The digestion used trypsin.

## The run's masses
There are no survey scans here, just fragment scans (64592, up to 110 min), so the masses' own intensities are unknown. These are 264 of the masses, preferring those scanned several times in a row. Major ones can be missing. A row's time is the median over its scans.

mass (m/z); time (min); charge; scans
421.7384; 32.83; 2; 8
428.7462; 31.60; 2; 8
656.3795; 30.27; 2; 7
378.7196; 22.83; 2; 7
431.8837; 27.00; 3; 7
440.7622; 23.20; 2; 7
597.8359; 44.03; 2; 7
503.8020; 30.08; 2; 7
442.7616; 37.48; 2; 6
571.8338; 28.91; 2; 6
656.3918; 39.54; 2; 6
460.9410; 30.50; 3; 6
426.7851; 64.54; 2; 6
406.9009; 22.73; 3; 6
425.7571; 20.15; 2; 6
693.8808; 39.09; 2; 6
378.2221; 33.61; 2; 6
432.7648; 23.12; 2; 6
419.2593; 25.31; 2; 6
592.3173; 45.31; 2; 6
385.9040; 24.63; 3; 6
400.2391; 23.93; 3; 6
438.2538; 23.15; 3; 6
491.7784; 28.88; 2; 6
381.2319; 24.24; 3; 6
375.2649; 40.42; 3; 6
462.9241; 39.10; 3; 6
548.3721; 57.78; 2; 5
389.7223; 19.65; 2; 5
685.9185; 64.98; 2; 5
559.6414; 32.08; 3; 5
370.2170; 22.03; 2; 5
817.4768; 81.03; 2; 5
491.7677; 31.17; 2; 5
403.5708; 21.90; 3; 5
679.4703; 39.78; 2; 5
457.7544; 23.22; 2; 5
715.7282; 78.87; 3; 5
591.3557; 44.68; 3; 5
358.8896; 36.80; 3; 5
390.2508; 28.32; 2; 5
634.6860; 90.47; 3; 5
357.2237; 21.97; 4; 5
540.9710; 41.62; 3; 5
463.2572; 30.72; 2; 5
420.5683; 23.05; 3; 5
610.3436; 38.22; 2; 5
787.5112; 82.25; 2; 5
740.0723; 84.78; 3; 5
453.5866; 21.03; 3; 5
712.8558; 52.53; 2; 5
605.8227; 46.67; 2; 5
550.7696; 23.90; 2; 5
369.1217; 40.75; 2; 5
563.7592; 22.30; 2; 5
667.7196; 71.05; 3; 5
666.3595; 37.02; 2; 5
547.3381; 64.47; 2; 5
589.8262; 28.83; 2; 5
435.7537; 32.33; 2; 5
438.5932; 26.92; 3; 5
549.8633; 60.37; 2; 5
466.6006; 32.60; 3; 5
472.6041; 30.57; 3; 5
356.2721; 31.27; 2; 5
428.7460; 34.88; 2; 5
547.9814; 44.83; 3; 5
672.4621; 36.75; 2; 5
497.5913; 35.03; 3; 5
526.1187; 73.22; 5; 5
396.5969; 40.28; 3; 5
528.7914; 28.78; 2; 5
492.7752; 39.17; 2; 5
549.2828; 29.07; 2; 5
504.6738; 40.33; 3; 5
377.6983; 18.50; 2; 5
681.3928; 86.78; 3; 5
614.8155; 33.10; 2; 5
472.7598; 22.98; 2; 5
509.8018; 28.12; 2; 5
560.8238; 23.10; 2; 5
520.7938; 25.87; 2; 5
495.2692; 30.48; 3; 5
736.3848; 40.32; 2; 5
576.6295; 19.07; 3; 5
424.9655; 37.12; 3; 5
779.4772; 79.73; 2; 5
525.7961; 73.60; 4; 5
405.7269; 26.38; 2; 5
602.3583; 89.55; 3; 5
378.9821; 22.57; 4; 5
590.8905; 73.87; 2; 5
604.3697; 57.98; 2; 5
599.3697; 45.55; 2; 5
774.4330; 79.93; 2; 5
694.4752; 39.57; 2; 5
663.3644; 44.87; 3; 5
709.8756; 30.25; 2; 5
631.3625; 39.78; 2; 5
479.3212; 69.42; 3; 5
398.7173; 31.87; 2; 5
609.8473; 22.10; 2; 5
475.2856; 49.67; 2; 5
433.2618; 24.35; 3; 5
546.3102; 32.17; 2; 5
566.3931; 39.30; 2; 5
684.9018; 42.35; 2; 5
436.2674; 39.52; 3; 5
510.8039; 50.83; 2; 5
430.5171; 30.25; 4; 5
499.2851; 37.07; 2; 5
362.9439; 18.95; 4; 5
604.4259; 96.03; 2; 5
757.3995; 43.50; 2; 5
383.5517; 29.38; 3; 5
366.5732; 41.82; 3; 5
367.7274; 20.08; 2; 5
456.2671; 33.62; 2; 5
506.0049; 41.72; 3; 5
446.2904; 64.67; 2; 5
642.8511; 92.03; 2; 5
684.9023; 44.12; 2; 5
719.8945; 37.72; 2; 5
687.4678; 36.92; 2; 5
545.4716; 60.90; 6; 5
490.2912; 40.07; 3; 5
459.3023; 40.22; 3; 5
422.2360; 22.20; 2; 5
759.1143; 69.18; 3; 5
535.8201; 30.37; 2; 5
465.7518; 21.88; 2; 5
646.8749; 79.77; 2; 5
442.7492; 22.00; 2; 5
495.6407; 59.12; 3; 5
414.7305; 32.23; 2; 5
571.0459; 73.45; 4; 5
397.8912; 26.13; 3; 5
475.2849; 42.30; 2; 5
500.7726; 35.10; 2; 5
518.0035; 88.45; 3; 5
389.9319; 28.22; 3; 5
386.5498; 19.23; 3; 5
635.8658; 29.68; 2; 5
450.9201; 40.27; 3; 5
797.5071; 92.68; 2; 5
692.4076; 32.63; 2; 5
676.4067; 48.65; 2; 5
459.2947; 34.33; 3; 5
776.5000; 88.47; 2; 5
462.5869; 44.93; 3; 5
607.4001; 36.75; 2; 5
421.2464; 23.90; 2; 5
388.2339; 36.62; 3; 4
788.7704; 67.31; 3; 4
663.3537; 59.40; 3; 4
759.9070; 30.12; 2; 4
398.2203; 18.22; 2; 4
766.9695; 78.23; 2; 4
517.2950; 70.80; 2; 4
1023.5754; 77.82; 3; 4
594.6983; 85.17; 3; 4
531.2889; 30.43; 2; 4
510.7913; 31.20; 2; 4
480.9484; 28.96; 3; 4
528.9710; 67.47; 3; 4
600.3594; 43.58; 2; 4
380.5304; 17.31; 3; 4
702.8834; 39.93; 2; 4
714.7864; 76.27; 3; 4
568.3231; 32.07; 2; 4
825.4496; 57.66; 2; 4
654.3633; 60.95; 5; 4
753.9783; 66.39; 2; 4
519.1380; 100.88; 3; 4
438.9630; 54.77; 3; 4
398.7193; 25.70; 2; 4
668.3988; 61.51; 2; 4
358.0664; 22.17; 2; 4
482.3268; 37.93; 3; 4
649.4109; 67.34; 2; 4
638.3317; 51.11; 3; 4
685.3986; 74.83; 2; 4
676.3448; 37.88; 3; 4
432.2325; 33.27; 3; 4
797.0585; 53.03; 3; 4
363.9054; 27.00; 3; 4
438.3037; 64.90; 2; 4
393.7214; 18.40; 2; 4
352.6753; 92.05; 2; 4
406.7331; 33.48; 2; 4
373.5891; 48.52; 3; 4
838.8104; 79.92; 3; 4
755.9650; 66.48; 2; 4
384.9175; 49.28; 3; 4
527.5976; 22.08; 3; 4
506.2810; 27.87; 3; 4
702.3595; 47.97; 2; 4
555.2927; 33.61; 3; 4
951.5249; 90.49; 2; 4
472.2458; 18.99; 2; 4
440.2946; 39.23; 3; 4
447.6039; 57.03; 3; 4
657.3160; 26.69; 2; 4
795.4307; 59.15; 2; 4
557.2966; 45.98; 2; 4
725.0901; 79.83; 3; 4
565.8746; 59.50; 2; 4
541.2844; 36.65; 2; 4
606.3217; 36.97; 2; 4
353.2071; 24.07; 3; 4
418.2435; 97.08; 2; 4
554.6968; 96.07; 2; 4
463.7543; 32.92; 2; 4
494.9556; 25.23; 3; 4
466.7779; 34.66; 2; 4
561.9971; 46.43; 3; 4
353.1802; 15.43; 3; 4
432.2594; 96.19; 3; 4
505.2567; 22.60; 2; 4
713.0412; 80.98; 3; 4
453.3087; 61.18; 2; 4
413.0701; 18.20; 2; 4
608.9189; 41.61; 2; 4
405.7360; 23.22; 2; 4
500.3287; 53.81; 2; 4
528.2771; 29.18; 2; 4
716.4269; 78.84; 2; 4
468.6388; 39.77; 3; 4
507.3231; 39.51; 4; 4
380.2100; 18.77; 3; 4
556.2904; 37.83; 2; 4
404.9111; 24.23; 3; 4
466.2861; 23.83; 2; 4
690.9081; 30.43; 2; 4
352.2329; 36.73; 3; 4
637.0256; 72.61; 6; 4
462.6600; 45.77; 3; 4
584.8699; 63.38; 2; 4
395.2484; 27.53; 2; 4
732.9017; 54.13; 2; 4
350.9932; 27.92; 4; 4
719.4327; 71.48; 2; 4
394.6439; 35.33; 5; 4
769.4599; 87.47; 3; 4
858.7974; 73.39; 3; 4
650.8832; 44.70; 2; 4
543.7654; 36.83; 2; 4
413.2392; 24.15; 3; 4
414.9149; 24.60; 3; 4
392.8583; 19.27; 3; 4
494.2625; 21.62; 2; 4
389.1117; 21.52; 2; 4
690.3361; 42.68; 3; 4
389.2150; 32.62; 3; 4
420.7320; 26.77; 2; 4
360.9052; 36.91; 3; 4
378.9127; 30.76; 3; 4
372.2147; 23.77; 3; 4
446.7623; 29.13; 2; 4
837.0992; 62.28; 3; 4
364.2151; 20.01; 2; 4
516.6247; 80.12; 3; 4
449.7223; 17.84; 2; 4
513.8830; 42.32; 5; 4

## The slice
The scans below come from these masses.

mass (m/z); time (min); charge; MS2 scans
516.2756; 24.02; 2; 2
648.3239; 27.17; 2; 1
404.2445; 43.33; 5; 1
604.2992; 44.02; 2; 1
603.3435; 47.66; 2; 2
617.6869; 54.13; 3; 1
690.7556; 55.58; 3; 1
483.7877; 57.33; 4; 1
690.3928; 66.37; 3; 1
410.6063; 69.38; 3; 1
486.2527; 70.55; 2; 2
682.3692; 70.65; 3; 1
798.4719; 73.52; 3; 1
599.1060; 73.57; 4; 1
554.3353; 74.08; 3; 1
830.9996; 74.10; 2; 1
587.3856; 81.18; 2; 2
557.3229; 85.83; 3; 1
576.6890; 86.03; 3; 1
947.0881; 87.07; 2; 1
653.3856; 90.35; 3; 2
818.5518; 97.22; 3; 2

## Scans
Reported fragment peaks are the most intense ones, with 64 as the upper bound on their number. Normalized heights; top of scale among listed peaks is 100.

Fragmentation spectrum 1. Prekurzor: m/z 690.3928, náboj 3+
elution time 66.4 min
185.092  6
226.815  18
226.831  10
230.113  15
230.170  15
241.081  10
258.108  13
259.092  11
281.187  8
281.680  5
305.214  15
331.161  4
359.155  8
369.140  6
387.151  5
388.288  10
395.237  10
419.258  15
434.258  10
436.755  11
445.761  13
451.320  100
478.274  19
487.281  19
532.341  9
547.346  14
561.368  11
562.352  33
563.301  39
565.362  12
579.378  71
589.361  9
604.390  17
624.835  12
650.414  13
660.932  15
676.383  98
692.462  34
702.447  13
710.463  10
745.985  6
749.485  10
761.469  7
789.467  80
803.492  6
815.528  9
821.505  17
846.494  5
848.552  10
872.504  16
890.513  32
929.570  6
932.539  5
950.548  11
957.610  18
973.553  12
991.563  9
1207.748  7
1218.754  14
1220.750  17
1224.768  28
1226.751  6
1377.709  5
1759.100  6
Peak annotations:
451.320: y1 +K[TMTpro]
579.378: y2 +Q
692.462: y3 +L
821.505: y4 +E
950.548: y5 +E
434.258: b1 +[TMTpro]-E
563.301: b2 +E
676.383: b3 +L
789.467: b4 +L
890.513: b5 +T
991.563: b6 +T
1377.709: b9 +QEE
561.368: y2-H2O
562.352: y2-NH3
281.680: y2-NH3 2+
803.492: y4-H2O
932.539: y5-H2O
872.504: b5-H2O
973.553: b6-H2O
761.469: a4
230.113: int TQ
241.081: int EE-H2O
258.108: int QE
259.092: int EE
331.161: int TTQ
359.155: int TQE
369.140: int QEE-H2O
387.151: int QEE
305.214: intact tag
Best hit: [TMTpro]-EELLTTQEELQK[TMTpro]
Probability correct: 99%

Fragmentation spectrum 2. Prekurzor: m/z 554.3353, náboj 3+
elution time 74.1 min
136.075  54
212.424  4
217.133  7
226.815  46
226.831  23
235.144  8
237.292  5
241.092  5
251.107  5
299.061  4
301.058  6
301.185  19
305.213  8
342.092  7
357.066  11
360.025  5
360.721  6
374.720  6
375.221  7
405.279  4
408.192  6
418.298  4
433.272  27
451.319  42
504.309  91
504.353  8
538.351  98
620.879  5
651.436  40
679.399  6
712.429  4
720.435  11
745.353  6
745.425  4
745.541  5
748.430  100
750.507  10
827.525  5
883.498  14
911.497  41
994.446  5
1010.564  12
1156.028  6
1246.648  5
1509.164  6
Peak annotations:
451.319: y1 +K[TMTpro]
538.351: y2 +S
651.436: y3 +I
750.507: y4 +V
433.272: b1 +[TMTpro]-Q
504.309: b2 +A
748.430: b4 +PF
911.497: b5 +Y
1010.564: b6 +V
405.279: a1
720.435: a4
883.498: a5
408.192: int PFY
136.075: Imm-Y
305.213: intact tag
Best hit: [TMTpro]-QAPFYVISK[TMTpro]
Probability correct: 99%

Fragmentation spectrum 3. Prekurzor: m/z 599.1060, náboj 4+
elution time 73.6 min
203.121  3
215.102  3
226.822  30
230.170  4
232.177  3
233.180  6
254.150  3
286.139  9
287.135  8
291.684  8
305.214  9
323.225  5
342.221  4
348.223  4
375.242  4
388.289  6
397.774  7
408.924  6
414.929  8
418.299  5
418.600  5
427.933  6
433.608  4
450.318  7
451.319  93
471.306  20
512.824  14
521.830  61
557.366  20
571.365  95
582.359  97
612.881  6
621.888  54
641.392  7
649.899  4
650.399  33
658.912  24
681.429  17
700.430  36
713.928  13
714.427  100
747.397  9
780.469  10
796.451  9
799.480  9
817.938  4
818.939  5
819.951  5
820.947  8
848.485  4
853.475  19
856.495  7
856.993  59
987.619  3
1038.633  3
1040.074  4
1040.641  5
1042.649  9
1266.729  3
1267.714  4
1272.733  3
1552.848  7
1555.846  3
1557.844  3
Peak annotations:
451.319: y1 +K[TMTpro]
582.359: y2 +M
291.684: y2 2+
681.429: y3 +V
796.451: y4 +D
853.475: y5 +G
397.774: b2 2+ +[TMTpro]-GK[TMTpro]
471.306: b3 2+ +F
1042.649: b4 +T
521.830: b4 2+
571.365: b5 2+ +V
621.888: b6 2+ +T
650.399: b7 2+ +G
714.427: b8 2+ +Q
799.480: b10 2+ +LG
856.993: b11 2+ +D
512.824: b4-H2O 2+
612.881: b6-H2O 2+
641.392: b7-H2O 2+
848.485: b11-NH3 2+
215.102: int DV
286.139: int LGD
287.135: int TGQ
305.214: intact tag
Best hit: [TMTpro]-GK[TMTpro]FTVTGQLGDVMK[TMTpro]
Probability correct: 99%

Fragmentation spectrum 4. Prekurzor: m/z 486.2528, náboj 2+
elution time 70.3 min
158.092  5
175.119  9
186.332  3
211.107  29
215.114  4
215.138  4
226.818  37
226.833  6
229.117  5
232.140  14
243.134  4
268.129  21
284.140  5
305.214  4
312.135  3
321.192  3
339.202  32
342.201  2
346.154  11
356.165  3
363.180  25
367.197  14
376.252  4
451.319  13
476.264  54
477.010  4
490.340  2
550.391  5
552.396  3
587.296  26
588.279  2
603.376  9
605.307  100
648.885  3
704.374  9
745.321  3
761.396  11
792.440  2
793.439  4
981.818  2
Peak annotations: none made
Best hit: unknown

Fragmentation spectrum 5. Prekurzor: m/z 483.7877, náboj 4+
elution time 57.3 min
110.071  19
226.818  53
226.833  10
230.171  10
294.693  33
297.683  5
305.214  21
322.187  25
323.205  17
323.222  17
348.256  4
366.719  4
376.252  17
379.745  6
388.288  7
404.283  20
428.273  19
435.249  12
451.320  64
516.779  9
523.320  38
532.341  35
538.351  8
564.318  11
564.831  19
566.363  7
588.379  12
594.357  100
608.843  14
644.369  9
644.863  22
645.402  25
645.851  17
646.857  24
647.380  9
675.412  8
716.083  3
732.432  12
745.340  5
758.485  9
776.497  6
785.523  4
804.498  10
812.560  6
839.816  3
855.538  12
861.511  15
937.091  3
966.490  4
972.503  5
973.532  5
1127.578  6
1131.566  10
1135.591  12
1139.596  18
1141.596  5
Peak annotations:
451.320: y1 +K[TMTpro]
538.351: y2 +S
675.412: y3 +H
732.432: y4 +G
366.719: y4 2+
435.249: y5 2+ +H
516.779: y6 2+ +Y
608.843: y8 2+ +AL
404.283: b1 +[TMTpro]-V
532.341: b2 +Q
564.318: y7-H2O 2+
110.071: Imm-H
305.214: intact tag
Best hit: [TMTpro]-VQLAALYHGHSK[TMTpro]
Probability correct: 99%
Looks chimeric with: [TMTpro]-AFAPLGHK[TMTpro] [z=3] - b2 523.320, y2 588.379, b3 594.357, y3 645.402, y4 758.485, b5 804.498, y5 855.538, b6 861.511

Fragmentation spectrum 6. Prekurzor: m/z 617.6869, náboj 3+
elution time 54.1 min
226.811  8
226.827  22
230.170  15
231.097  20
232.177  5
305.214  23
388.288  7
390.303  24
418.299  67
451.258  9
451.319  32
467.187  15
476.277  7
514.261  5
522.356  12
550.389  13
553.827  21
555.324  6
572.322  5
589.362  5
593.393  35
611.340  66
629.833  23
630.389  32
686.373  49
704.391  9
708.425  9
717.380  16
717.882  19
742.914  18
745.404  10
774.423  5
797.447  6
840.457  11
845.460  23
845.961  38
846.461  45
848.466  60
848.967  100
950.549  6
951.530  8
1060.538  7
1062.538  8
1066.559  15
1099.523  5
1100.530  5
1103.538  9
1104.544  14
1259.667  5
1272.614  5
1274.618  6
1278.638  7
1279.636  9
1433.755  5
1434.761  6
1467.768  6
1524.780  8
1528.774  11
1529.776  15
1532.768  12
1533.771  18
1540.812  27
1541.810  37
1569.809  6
Peak annotations:
451.319: y1 +K[TMTpro]
522.356: y2 +A
593.393: y3 +A
708.425: y4 +D
950.549: y6 +IE
553.827: y7 2+ +R
611.340: y8 2+ +D
1433.755: y10 +PD
717.380: y10 2+
418.299: b1 +[TMTpro]-I
745.404: b4 +PDD
451.258: b5 2+ +R
572.322: b7 2+ +IE
629.833: b8 2+ +D
390.303: a1
514.261: int DRIE
305.214: intact tag
717.882: y10 2+ iso1
1434.761: y10 iso1
Best hit: [TMTpro]-IPDDRIEDAAK[TMTpro]
Probability correct: 99%

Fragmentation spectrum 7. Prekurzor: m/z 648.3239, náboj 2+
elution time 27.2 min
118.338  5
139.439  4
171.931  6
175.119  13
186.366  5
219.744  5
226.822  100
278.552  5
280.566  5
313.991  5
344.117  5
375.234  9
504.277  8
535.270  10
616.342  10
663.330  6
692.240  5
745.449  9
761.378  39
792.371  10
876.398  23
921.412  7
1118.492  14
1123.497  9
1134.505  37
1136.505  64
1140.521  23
Peak annotations:
175.119: y1 +R
375.234: y3 +TV
504.277: y4 +E
761.378: y6 +QE
876.398: y7 +D
535.270: b2 +[TMTpro]-DD
663.330: b3 +Q
792.371: b4 +E
921.412: b5 +E
Best hit: [TMTpro]-DDQEETVR
Probability correct: 99%

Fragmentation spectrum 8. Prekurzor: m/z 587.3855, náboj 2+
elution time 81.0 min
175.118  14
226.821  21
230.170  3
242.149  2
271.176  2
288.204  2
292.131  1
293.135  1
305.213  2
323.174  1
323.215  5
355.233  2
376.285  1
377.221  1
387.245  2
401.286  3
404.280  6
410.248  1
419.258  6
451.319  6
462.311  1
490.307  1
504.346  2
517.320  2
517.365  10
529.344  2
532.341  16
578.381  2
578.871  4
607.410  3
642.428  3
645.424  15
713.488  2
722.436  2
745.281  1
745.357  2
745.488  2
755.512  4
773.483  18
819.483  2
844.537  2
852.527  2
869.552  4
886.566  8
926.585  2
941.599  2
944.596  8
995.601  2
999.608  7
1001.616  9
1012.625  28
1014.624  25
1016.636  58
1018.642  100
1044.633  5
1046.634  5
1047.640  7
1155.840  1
Peak annotations:
175.118: y1 +R
288.204: y2 +L
401.286: y3 +L
529.344: y4 +Q
642.428: y5 +I
755.512: y6 +I
419.258: b1 +[TMTpro]-N
532.341: b2 +I
645.424: b3 +I
773.483: b4 +Q
886.566: b5 +L
271.176: y2-NH3
504.346: a2
745.488: a4
578.381: precursor-H2O 2+
578.871: precursor-NH3 2+
355.233: int IIQ
305.213: intact tag
Best hit: [TMTpro]-NIIQLLR
Probability correct: 99%
Looks chimeric with: [TMTpro]-VIPVLNPDGVK[TMTpro] [z=3] - y1 451.319, b2 517.365, y3 607.410, b4 713.488, y4 722.436, y5 819.483

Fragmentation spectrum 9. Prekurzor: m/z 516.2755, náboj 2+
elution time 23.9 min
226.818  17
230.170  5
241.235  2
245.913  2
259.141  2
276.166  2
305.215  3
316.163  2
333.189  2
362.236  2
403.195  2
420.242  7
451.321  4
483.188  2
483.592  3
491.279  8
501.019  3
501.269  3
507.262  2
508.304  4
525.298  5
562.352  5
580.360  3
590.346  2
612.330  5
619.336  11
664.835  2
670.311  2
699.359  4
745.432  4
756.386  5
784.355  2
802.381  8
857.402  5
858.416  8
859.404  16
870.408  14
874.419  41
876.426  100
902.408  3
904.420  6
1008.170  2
Peak annotations:
276.166: y2 +TR
333.189: y3 +G
507.262: y5 +SS
670.311: y6 +Y
362.236: b1 +[TMTpro]-G
525.298: b2 +Y
612.330: b3 +S
699.359: b4 +S
756.386: b5 +G
259.141: y2-NH3
316.163: y3-NH3
403.195: y4-NH3
305.215: intact tag
Best hit: [TMTpro]-GYSSGTR
Probability correct: 90%

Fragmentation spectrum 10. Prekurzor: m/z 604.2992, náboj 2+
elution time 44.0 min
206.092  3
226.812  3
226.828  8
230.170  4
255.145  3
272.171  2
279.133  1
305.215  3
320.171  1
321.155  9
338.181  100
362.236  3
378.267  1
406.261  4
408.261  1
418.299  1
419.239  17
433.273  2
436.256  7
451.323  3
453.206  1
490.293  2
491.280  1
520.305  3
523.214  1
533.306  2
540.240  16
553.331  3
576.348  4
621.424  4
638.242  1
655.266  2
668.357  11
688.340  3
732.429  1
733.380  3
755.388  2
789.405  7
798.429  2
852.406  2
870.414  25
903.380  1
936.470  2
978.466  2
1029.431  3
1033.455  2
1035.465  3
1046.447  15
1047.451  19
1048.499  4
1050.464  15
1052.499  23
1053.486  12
Peak annotations:
338.181: y2 +YR
453.206: y3 +D
540.240: y4 +S
655.266: y5 +D
406.261: b1 +[TMTpro]-T
553.331: b2 +F
668.357: b3 +D
755.388: b4 +S
870.414: b5 +D
320.171: y2-H2O
321.155: y2-NH3
523.214: y4-NH3
638.242: y5-NH3
852.406: b5-H2O
378.267: a1
305.215: intact tag
Best hit: [TMTpro]-TFDSDYR
Probability correct: 99%

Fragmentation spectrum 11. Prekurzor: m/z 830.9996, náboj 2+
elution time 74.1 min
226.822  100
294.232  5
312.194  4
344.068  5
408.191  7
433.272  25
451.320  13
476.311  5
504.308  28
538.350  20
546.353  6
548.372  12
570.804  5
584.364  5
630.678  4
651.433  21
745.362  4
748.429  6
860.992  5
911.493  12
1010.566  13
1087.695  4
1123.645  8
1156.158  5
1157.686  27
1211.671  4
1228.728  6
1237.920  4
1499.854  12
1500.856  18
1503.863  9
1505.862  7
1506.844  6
The same neutral mass as scan 2, in a different charge state and at about the same time. Shared peaks include that scan's b1, b2, b4, b5, b6, y1, y2 and y3.
Peak annotations:
451.320: y1 +K[TMTpro]
538.350: y2 +S
651.433: y3 +I
1157.686: y7
1228.728: y8 +A
433.272: b1 +[TMTpro]-Q
504.308: b2 +A
748.429: b4 +PF
911.493: b5 +Y
1010.566: b6 +V
1123.645: b7 +I
476.311: a2
408.191: int PFY
Best hit: [TMTpro]-QAPFYVISK[TMTpro]
Probability correct: 99%

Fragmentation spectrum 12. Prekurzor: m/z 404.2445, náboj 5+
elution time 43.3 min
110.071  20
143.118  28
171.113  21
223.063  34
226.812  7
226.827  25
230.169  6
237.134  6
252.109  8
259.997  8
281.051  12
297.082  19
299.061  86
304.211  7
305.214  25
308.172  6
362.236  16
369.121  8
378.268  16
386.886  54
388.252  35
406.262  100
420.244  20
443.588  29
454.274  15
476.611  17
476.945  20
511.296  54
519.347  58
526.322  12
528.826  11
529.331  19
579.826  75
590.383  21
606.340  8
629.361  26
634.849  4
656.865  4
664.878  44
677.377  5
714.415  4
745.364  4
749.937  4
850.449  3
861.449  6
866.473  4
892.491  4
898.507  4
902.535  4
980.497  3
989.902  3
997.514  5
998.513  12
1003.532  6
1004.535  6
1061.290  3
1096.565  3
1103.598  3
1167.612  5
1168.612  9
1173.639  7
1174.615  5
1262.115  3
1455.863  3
Peak annotations:
304.211: y2 2+ +K[TMTpro]R
454.274: y4 2+ +HY
511.296: y5 2+ +N
579.826: y6 2+ +H
386.886: y6 3+
629.361: y7 2+ +V
664.878: y8 2+ +A
443.588: y8 3+
714.415: y9 2+ +V
476.611: y9 3+
749.937: y10 2+ +A
406.262: b1 +[TMTpro]-T
519.347: b2 +L
590.383: b3 +A
378.268: a1
143.118: int AV-CO
171.113: int AV
237.134: int VH
252.109: int HN
308.172: int AVH
110.071: Imm-H
305.214: intact tag
476.945: y9 3+ iso1
Best hit: [TMTpro]-TLAVAVHNHYK[TMTpro]R
Probability correct: 99%

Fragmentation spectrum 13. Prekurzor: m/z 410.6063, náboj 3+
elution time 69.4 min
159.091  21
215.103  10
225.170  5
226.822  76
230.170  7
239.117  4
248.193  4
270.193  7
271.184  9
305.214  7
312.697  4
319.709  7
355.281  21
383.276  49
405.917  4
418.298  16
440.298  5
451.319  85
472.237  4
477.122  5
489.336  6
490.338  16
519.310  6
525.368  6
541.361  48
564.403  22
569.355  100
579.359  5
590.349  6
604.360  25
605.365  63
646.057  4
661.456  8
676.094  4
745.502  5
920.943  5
Peak annotations:
451.319: y1 +K[TMTpro]
564.403: y2 +I
661.456: y3 +P
270.193: b2 +RL
383.276: b3 +L
569.355: b4 +W
355.281: a3
541.361: a4
159.091: Imm-W
305.214: intact tag
Best hit: RLLWPIK[TMTpro]
Probability correct: 98%

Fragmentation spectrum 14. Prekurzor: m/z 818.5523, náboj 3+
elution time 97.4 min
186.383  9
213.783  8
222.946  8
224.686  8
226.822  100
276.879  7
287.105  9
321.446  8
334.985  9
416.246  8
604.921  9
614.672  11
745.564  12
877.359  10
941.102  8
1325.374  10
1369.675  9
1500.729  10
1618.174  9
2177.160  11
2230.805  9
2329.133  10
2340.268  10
Peak annotations: none made
Best hit: no confident match

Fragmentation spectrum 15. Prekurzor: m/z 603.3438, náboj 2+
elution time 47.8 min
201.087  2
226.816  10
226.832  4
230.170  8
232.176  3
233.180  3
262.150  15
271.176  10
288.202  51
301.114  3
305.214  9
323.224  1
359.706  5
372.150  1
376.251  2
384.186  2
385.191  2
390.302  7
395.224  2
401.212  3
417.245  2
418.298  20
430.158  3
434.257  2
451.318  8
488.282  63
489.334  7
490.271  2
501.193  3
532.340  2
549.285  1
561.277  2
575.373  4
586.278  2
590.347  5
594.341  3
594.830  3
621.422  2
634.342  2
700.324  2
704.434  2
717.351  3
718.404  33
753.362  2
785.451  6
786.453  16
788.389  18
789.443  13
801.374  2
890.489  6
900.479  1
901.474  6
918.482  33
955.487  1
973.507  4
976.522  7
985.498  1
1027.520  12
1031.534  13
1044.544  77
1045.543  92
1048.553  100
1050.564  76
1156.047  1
Peak annotations:
288.202: y2 +LR
417.245: y3 +E
488.282: y4 +A
717.351: y6 +ND
788.389: y7 +A
418.298: b1 +[TMTpro]-I
489.334: b2 +A
718.404: b4 +ND
789.443: b5 +A
918.482: b6 +E
271.176: y2-NH3
586.278: y5-NH3
700.324: y6-NH3
900.479: b6-H2O
390.302: a1
890.489: a6
594.341: precursor-H2O 2+
594.830: precursor-NH3 2+
301.114: int AND
372.150: int ANDA
430.158: int NDAE
305.214: intact tag
Best hit: [TMTpro]-IANDAELR
Probability correct: 98%

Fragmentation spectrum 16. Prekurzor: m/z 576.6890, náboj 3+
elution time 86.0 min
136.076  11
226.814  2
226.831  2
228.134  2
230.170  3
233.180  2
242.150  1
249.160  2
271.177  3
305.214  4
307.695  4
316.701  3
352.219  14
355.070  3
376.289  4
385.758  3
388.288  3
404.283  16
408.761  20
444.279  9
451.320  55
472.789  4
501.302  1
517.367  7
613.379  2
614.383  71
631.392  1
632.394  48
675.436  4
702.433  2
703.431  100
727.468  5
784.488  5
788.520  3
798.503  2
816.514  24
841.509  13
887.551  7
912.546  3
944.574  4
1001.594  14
Peak annotations:
451.320: y1 +K[TMTpro]
614.383: y2 +Y
307.695: y2 2+
727.468: y3 +L
784.488: y4 +G
841.509: y5 +G
912.546: y6 +A
404.283: b1 +[TMTpro]-V
517.367: b2 +I
632.394: b3 +D
703.431: b4 +A
816.514: b5 +L
887.551: b6 +A
944.574: b7 +G
1001.594: b8 +G
798.503: b5-H2O
376.289: a1
675.436: a4
788.520: a5
228.134: int GGL
242.150: int LAG
136.076: Imm-Y
305.214: intact tag
Best hit: [TMTpro]-VIDALAGGLYK[TMTpro]
Probability correct: 99%

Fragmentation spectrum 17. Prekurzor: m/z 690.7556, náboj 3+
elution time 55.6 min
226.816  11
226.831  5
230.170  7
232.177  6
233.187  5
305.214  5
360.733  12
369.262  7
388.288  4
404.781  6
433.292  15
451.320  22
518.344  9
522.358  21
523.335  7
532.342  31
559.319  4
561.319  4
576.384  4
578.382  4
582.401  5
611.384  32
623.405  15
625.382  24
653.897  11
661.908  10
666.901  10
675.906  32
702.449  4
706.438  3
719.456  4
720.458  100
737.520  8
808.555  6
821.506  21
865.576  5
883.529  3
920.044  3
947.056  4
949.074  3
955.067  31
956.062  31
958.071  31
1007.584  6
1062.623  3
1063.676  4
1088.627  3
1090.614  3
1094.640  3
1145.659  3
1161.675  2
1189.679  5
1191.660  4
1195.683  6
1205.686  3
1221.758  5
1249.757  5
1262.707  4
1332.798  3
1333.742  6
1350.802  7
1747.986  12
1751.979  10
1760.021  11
Peak annotations:
451.320: y1 +K[TMTpro]
522.358: y2 +A
623.405: y3 +T
720.458: y4 +P
360.733: y4 2+
821.506: y5 +T
1007.584: y6 +W
1205.686: y8 +PT
1262.707: y9 +G
1333.742: y10 +A
737.520: b1 +[TMTpro]-K[TMTpro]
369.262: b1 2+
808.555: b2 +A
404.781: b2 2+
865.576: b3 +G
433.292: b3 2+
1063.676: b5 +PT
532.342: b5 2+
1249.757: b6 +W
625.382: b6 2+
1350.802: b7 +T
675.906: b7 2+
702.449: y4-H2O
1090.614: y7-H2O
523.335: b5-H2O 2+
1332.798: b7-H2O
666.901: b7-H2O 2+
1221.758: a6
305.214: intact tag
Best hit: [TMTpro]-K[TMTpro]AGPTWTPTAK[TMTpro]
Probability correct: 99%

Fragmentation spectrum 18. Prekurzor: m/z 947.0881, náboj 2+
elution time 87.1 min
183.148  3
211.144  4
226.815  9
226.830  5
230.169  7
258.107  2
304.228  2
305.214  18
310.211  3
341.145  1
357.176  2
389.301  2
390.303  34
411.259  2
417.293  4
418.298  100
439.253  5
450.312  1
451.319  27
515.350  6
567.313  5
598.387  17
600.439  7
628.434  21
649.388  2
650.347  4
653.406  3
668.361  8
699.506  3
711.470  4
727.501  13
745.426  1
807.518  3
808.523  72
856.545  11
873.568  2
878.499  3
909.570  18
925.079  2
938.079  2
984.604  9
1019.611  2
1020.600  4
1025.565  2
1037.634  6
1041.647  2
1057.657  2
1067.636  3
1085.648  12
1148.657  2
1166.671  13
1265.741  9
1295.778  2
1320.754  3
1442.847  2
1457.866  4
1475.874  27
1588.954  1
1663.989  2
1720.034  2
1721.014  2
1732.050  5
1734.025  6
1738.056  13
Peak annotations:
451.319: y1 +K[TMTpro]
598.387: y2 +F
711.470: y3 +L
808.523: y4 +P
909.570: y5 +T
1037.634: y6 +Q
1166.671: y7 +E
1265.741: y8 +V
1475.874: y10 +PI
418.298: b1 +[TMTpro]-L
515.350: b2 +P
628.434: b3 +I
727.501: b4 +V
856.545: b5 +E
984.604: b6 +Q
1085.648: b7 +T
1295.778: b9 +PL
1442.847: b10 +F
1019.611: y6-H2O
1020.600: y6-NH3
1148.657: y7-H2O
1457.866: y10-H2O
1067.636: b7-H2O
390.303: a1
600.439: a3
699.506: a4
1057.657: a7
938.079: precursor-H2O 2+
183.148: int PI-CO
211.144: int PI
258.107: int EQ
310.211: int PIV
357.176: int VEQ
439.253: int PIVE
567.313: int PIVEQ
668.361: int PIVEQT
305.214: intact tag
Best hit: [TMTpro]-LPIVEQTPLFK[TMTpro]
Probability correct: 99%

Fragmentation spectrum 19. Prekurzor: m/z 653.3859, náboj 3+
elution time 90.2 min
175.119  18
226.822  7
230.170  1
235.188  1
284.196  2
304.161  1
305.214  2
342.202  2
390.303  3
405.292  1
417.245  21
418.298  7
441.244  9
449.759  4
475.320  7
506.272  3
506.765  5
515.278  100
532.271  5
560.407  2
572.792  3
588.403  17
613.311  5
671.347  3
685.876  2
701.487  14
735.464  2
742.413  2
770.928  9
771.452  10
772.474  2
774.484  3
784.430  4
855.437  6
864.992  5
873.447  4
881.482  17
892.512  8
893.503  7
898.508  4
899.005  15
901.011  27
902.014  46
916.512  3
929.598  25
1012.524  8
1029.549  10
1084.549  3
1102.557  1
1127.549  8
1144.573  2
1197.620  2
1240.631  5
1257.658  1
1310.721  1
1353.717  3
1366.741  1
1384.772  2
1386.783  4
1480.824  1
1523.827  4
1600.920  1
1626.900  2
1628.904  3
Peak annotations:
175.119: y1 +R
304.161: y2 +E
417.245: y3 +I
532.271: y4 +D
898.508: y7 +PLR
449.759: y7 2+
1029.549: y8 +M
515.278: y8 2+
1144.573: y9 +D
572.792: y9 2+
1257.658: y10 +L
685.876: y11 2+ +L
742.413: y12 2+ +L
770.928: y13 2+ +G
418.298: b1 +[TMTpro]-I
475.320: b2 +G
588.403: b3 +L
701.487: b4 +L
929.598: b6 +LD
771.452: b11 2+
892.512: b13 2+ +IE
671.347: y5-NH3
784.430: y6-NH3
881.482: y7-NH3
441.244: y7-NH3 2+
1012.524: y8-NH3
506.272: y8-H2O 2+
506.765: y8-NH3 2+
1127.549: y9-NH3
1240.631: y10-NH3
1353.717: y11-NH3
1523.827: y13-NH3
390.303: a1
560.407: a3
284.196: int GLL
342.202: int LLD
305.214: intact tag
Best hit: [TMTpro]-IGLLLDMPLRDIER
Probability correct: 99%

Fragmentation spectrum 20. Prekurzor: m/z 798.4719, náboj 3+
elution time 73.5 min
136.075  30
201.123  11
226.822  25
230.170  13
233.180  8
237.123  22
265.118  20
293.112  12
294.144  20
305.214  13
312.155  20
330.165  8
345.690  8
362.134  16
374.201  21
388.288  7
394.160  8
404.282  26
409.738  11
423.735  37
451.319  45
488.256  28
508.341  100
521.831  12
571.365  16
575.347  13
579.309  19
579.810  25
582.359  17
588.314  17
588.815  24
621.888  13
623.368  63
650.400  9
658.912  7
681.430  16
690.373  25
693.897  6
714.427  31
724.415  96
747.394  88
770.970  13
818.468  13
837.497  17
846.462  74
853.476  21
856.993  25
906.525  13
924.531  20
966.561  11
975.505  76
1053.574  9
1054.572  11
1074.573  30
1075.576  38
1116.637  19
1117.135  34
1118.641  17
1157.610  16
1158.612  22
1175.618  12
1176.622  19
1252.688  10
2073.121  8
The same neutral mass as scan 3, in a different charge state and at about the same time. The peaks in common include scan 3's b6 2+, b7 2+, b8 2+, b11 2+, y1, y2, y3 and y5.
Peak annotations:
451.319: y1 +K[TMTpro]
582.359: y2 +M
681.430: y3 +V
853.476: y5 +GD
966.561: y6 +L
1252.688: y9 +TGQ
521.831: b4 2+
571.365: b5 2+ +V
621.888: b6 2+ +T
650.400: b7 2+ +G
714.427: b8 2+ +Q
770.970: b9 2+ +L
856.993: b11 2+ +GD
906.525: b12 2+ +V
305.214: intact tag
Best hit: [TMTpro]-GK[TMTpro]FTVTGQLGDVMK[TMTpro]
Probability correct: 99%
Looks chimeric with: [TMTpro]-VGNDGVEVTYESLTDGK[TMTpro] [z=3] - y2 508.341, b3 575.347, y3 623.368, b4 690.373, y4 724.415, b5 747.394, y5 837.497, b6 846.462, y6 924.531, b7 975.505, y7 1053.574, b8 1074.573, b9 1175.618

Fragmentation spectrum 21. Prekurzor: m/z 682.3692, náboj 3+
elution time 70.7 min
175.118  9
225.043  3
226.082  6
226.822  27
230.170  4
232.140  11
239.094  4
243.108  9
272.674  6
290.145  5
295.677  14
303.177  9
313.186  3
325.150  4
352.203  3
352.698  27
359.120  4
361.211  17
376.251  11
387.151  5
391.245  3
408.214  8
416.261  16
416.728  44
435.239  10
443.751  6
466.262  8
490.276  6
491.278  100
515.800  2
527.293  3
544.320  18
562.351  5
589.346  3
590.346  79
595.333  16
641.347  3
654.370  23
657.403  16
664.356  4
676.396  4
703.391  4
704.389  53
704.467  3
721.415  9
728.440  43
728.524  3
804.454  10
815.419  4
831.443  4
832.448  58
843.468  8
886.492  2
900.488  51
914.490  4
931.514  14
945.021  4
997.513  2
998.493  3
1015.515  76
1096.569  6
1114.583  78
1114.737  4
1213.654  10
Peak annotations:
175.118: y1 +R
232.140: y2 +G
303.177: y3 +A
416.261: y4 +L
544.320: y5 +Q
657.403: y6 +L
728.440: y7 +A
843.468: y8 +D
900.488: y9 +G
1015.515: y10 +D
1114.583: y11 +V
1213.654: y12 +V
376.251: b1 +[TMTpro]-A
491.278: b2 +D
590.346: b3 +V
704.389: b4 +N
832.448: b5 +Q
931.514: b6 +V
527.293: y5-NH3
997.513: y10-H2O
998.493: y10-NH3
1096.569: y11-H2O
815.419: b5-NH3
914.490: b6-NH3
562.351: a3
676.396: a4
804.454: a5
243.108: int NQ
313.186: int ALQ
359.120: int DGDA
387.151: int VDGD
Best hit: [TMTpro]-ADVNQVVDGDALQLAGR
Probability correct: 99%

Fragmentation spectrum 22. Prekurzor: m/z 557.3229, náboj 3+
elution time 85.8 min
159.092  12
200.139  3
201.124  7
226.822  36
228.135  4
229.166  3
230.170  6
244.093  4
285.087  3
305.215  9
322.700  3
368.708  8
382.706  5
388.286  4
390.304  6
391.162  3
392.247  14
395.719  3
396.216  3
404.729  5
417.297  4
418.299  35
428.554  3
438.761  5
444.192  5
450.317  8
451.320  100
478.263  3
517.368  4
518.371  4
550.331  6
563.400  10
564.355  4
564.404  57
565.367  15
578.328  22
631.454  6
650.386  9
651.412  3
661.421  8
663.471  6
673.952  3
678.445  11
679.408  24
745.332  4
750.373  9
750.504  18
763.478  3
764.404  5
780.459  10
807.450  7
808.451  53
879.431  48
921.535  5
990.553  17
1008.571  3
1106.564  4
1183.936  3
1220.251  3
Peak annotations:
451.320: y1 +K[TMTpro]
564.404: y2 +I
678.445: y3 +N
392.247: b1 +[TMTpro]-S
578.328: b2 +W
764.404: b3 +W
879.431: b4 +D
1106.564: b6 +LN
661.421: y3-NH3
550.331: a2
200.139: int LN-CO
228.135: int LN
159.092: Imm-W
305.215: intact tag
Best hit: [TMTpro]-SWWDLNIK[TMTpro]
Probability correct: 99%

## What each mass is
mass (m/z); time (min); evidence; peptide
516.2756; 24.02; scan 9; [TMTpro]-GYSSGTR
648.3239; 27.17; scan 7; [TMTpro]-DDQEETVR
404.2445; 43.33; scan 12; [TMTpro]-TLAVAVHNHYK[TMTpro]R
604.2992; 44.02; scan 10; [TMTpro]-TFDSDYR
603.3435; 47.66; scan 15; [TMTpro]-IANDAELR
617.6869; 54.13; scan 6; [TMTpro]-IPDDRIEDAAK[TMTpro]
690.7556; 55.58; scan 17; [TMTpro]-K[TMTpro]AGPTWTPTAK[TMTpro]
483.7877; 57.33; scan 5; [TMTpro]-VQLAALYHGHSK[TMTpro]
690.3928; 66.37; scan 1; [TMTpro]-EELLTTQEELQK[TMTpro]
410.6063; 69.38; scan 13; RLLWPIK[TMTpro]
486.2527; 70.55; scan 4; not assigned
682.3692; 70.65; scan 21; [TMTpro]-ADVNQVVDGDALQLAGR
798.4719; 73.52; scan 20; [TMTpro]-GK[TMTpro]FTVTGQLGDVMK[TMTpro]
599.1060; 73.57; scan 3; [TMTpro]-GK[TMTpro]FTVTGQLGDVMK[TMTpro]
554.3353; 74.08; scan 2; [TMTpro]-QAPFYVISK[TMTpro]
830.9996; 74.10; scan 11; [TMTpro]-QAPFYVISK[TMTpro]
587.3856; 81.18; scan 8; [TMTpro]-NIIQLLR
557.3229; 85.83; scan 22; [TMTpro]-SWWDLNIK[TMTpro]
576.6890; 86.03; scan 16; [TMTpro]-VIDALAGGLYK[TMTpro]
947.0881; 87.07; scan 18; [TMTpro]-LPIVEQTPLFK[TMTpro]
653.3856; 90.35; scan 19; [TMTpro]-IGLLLDMPLRDIER
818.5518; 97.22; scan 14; not assigned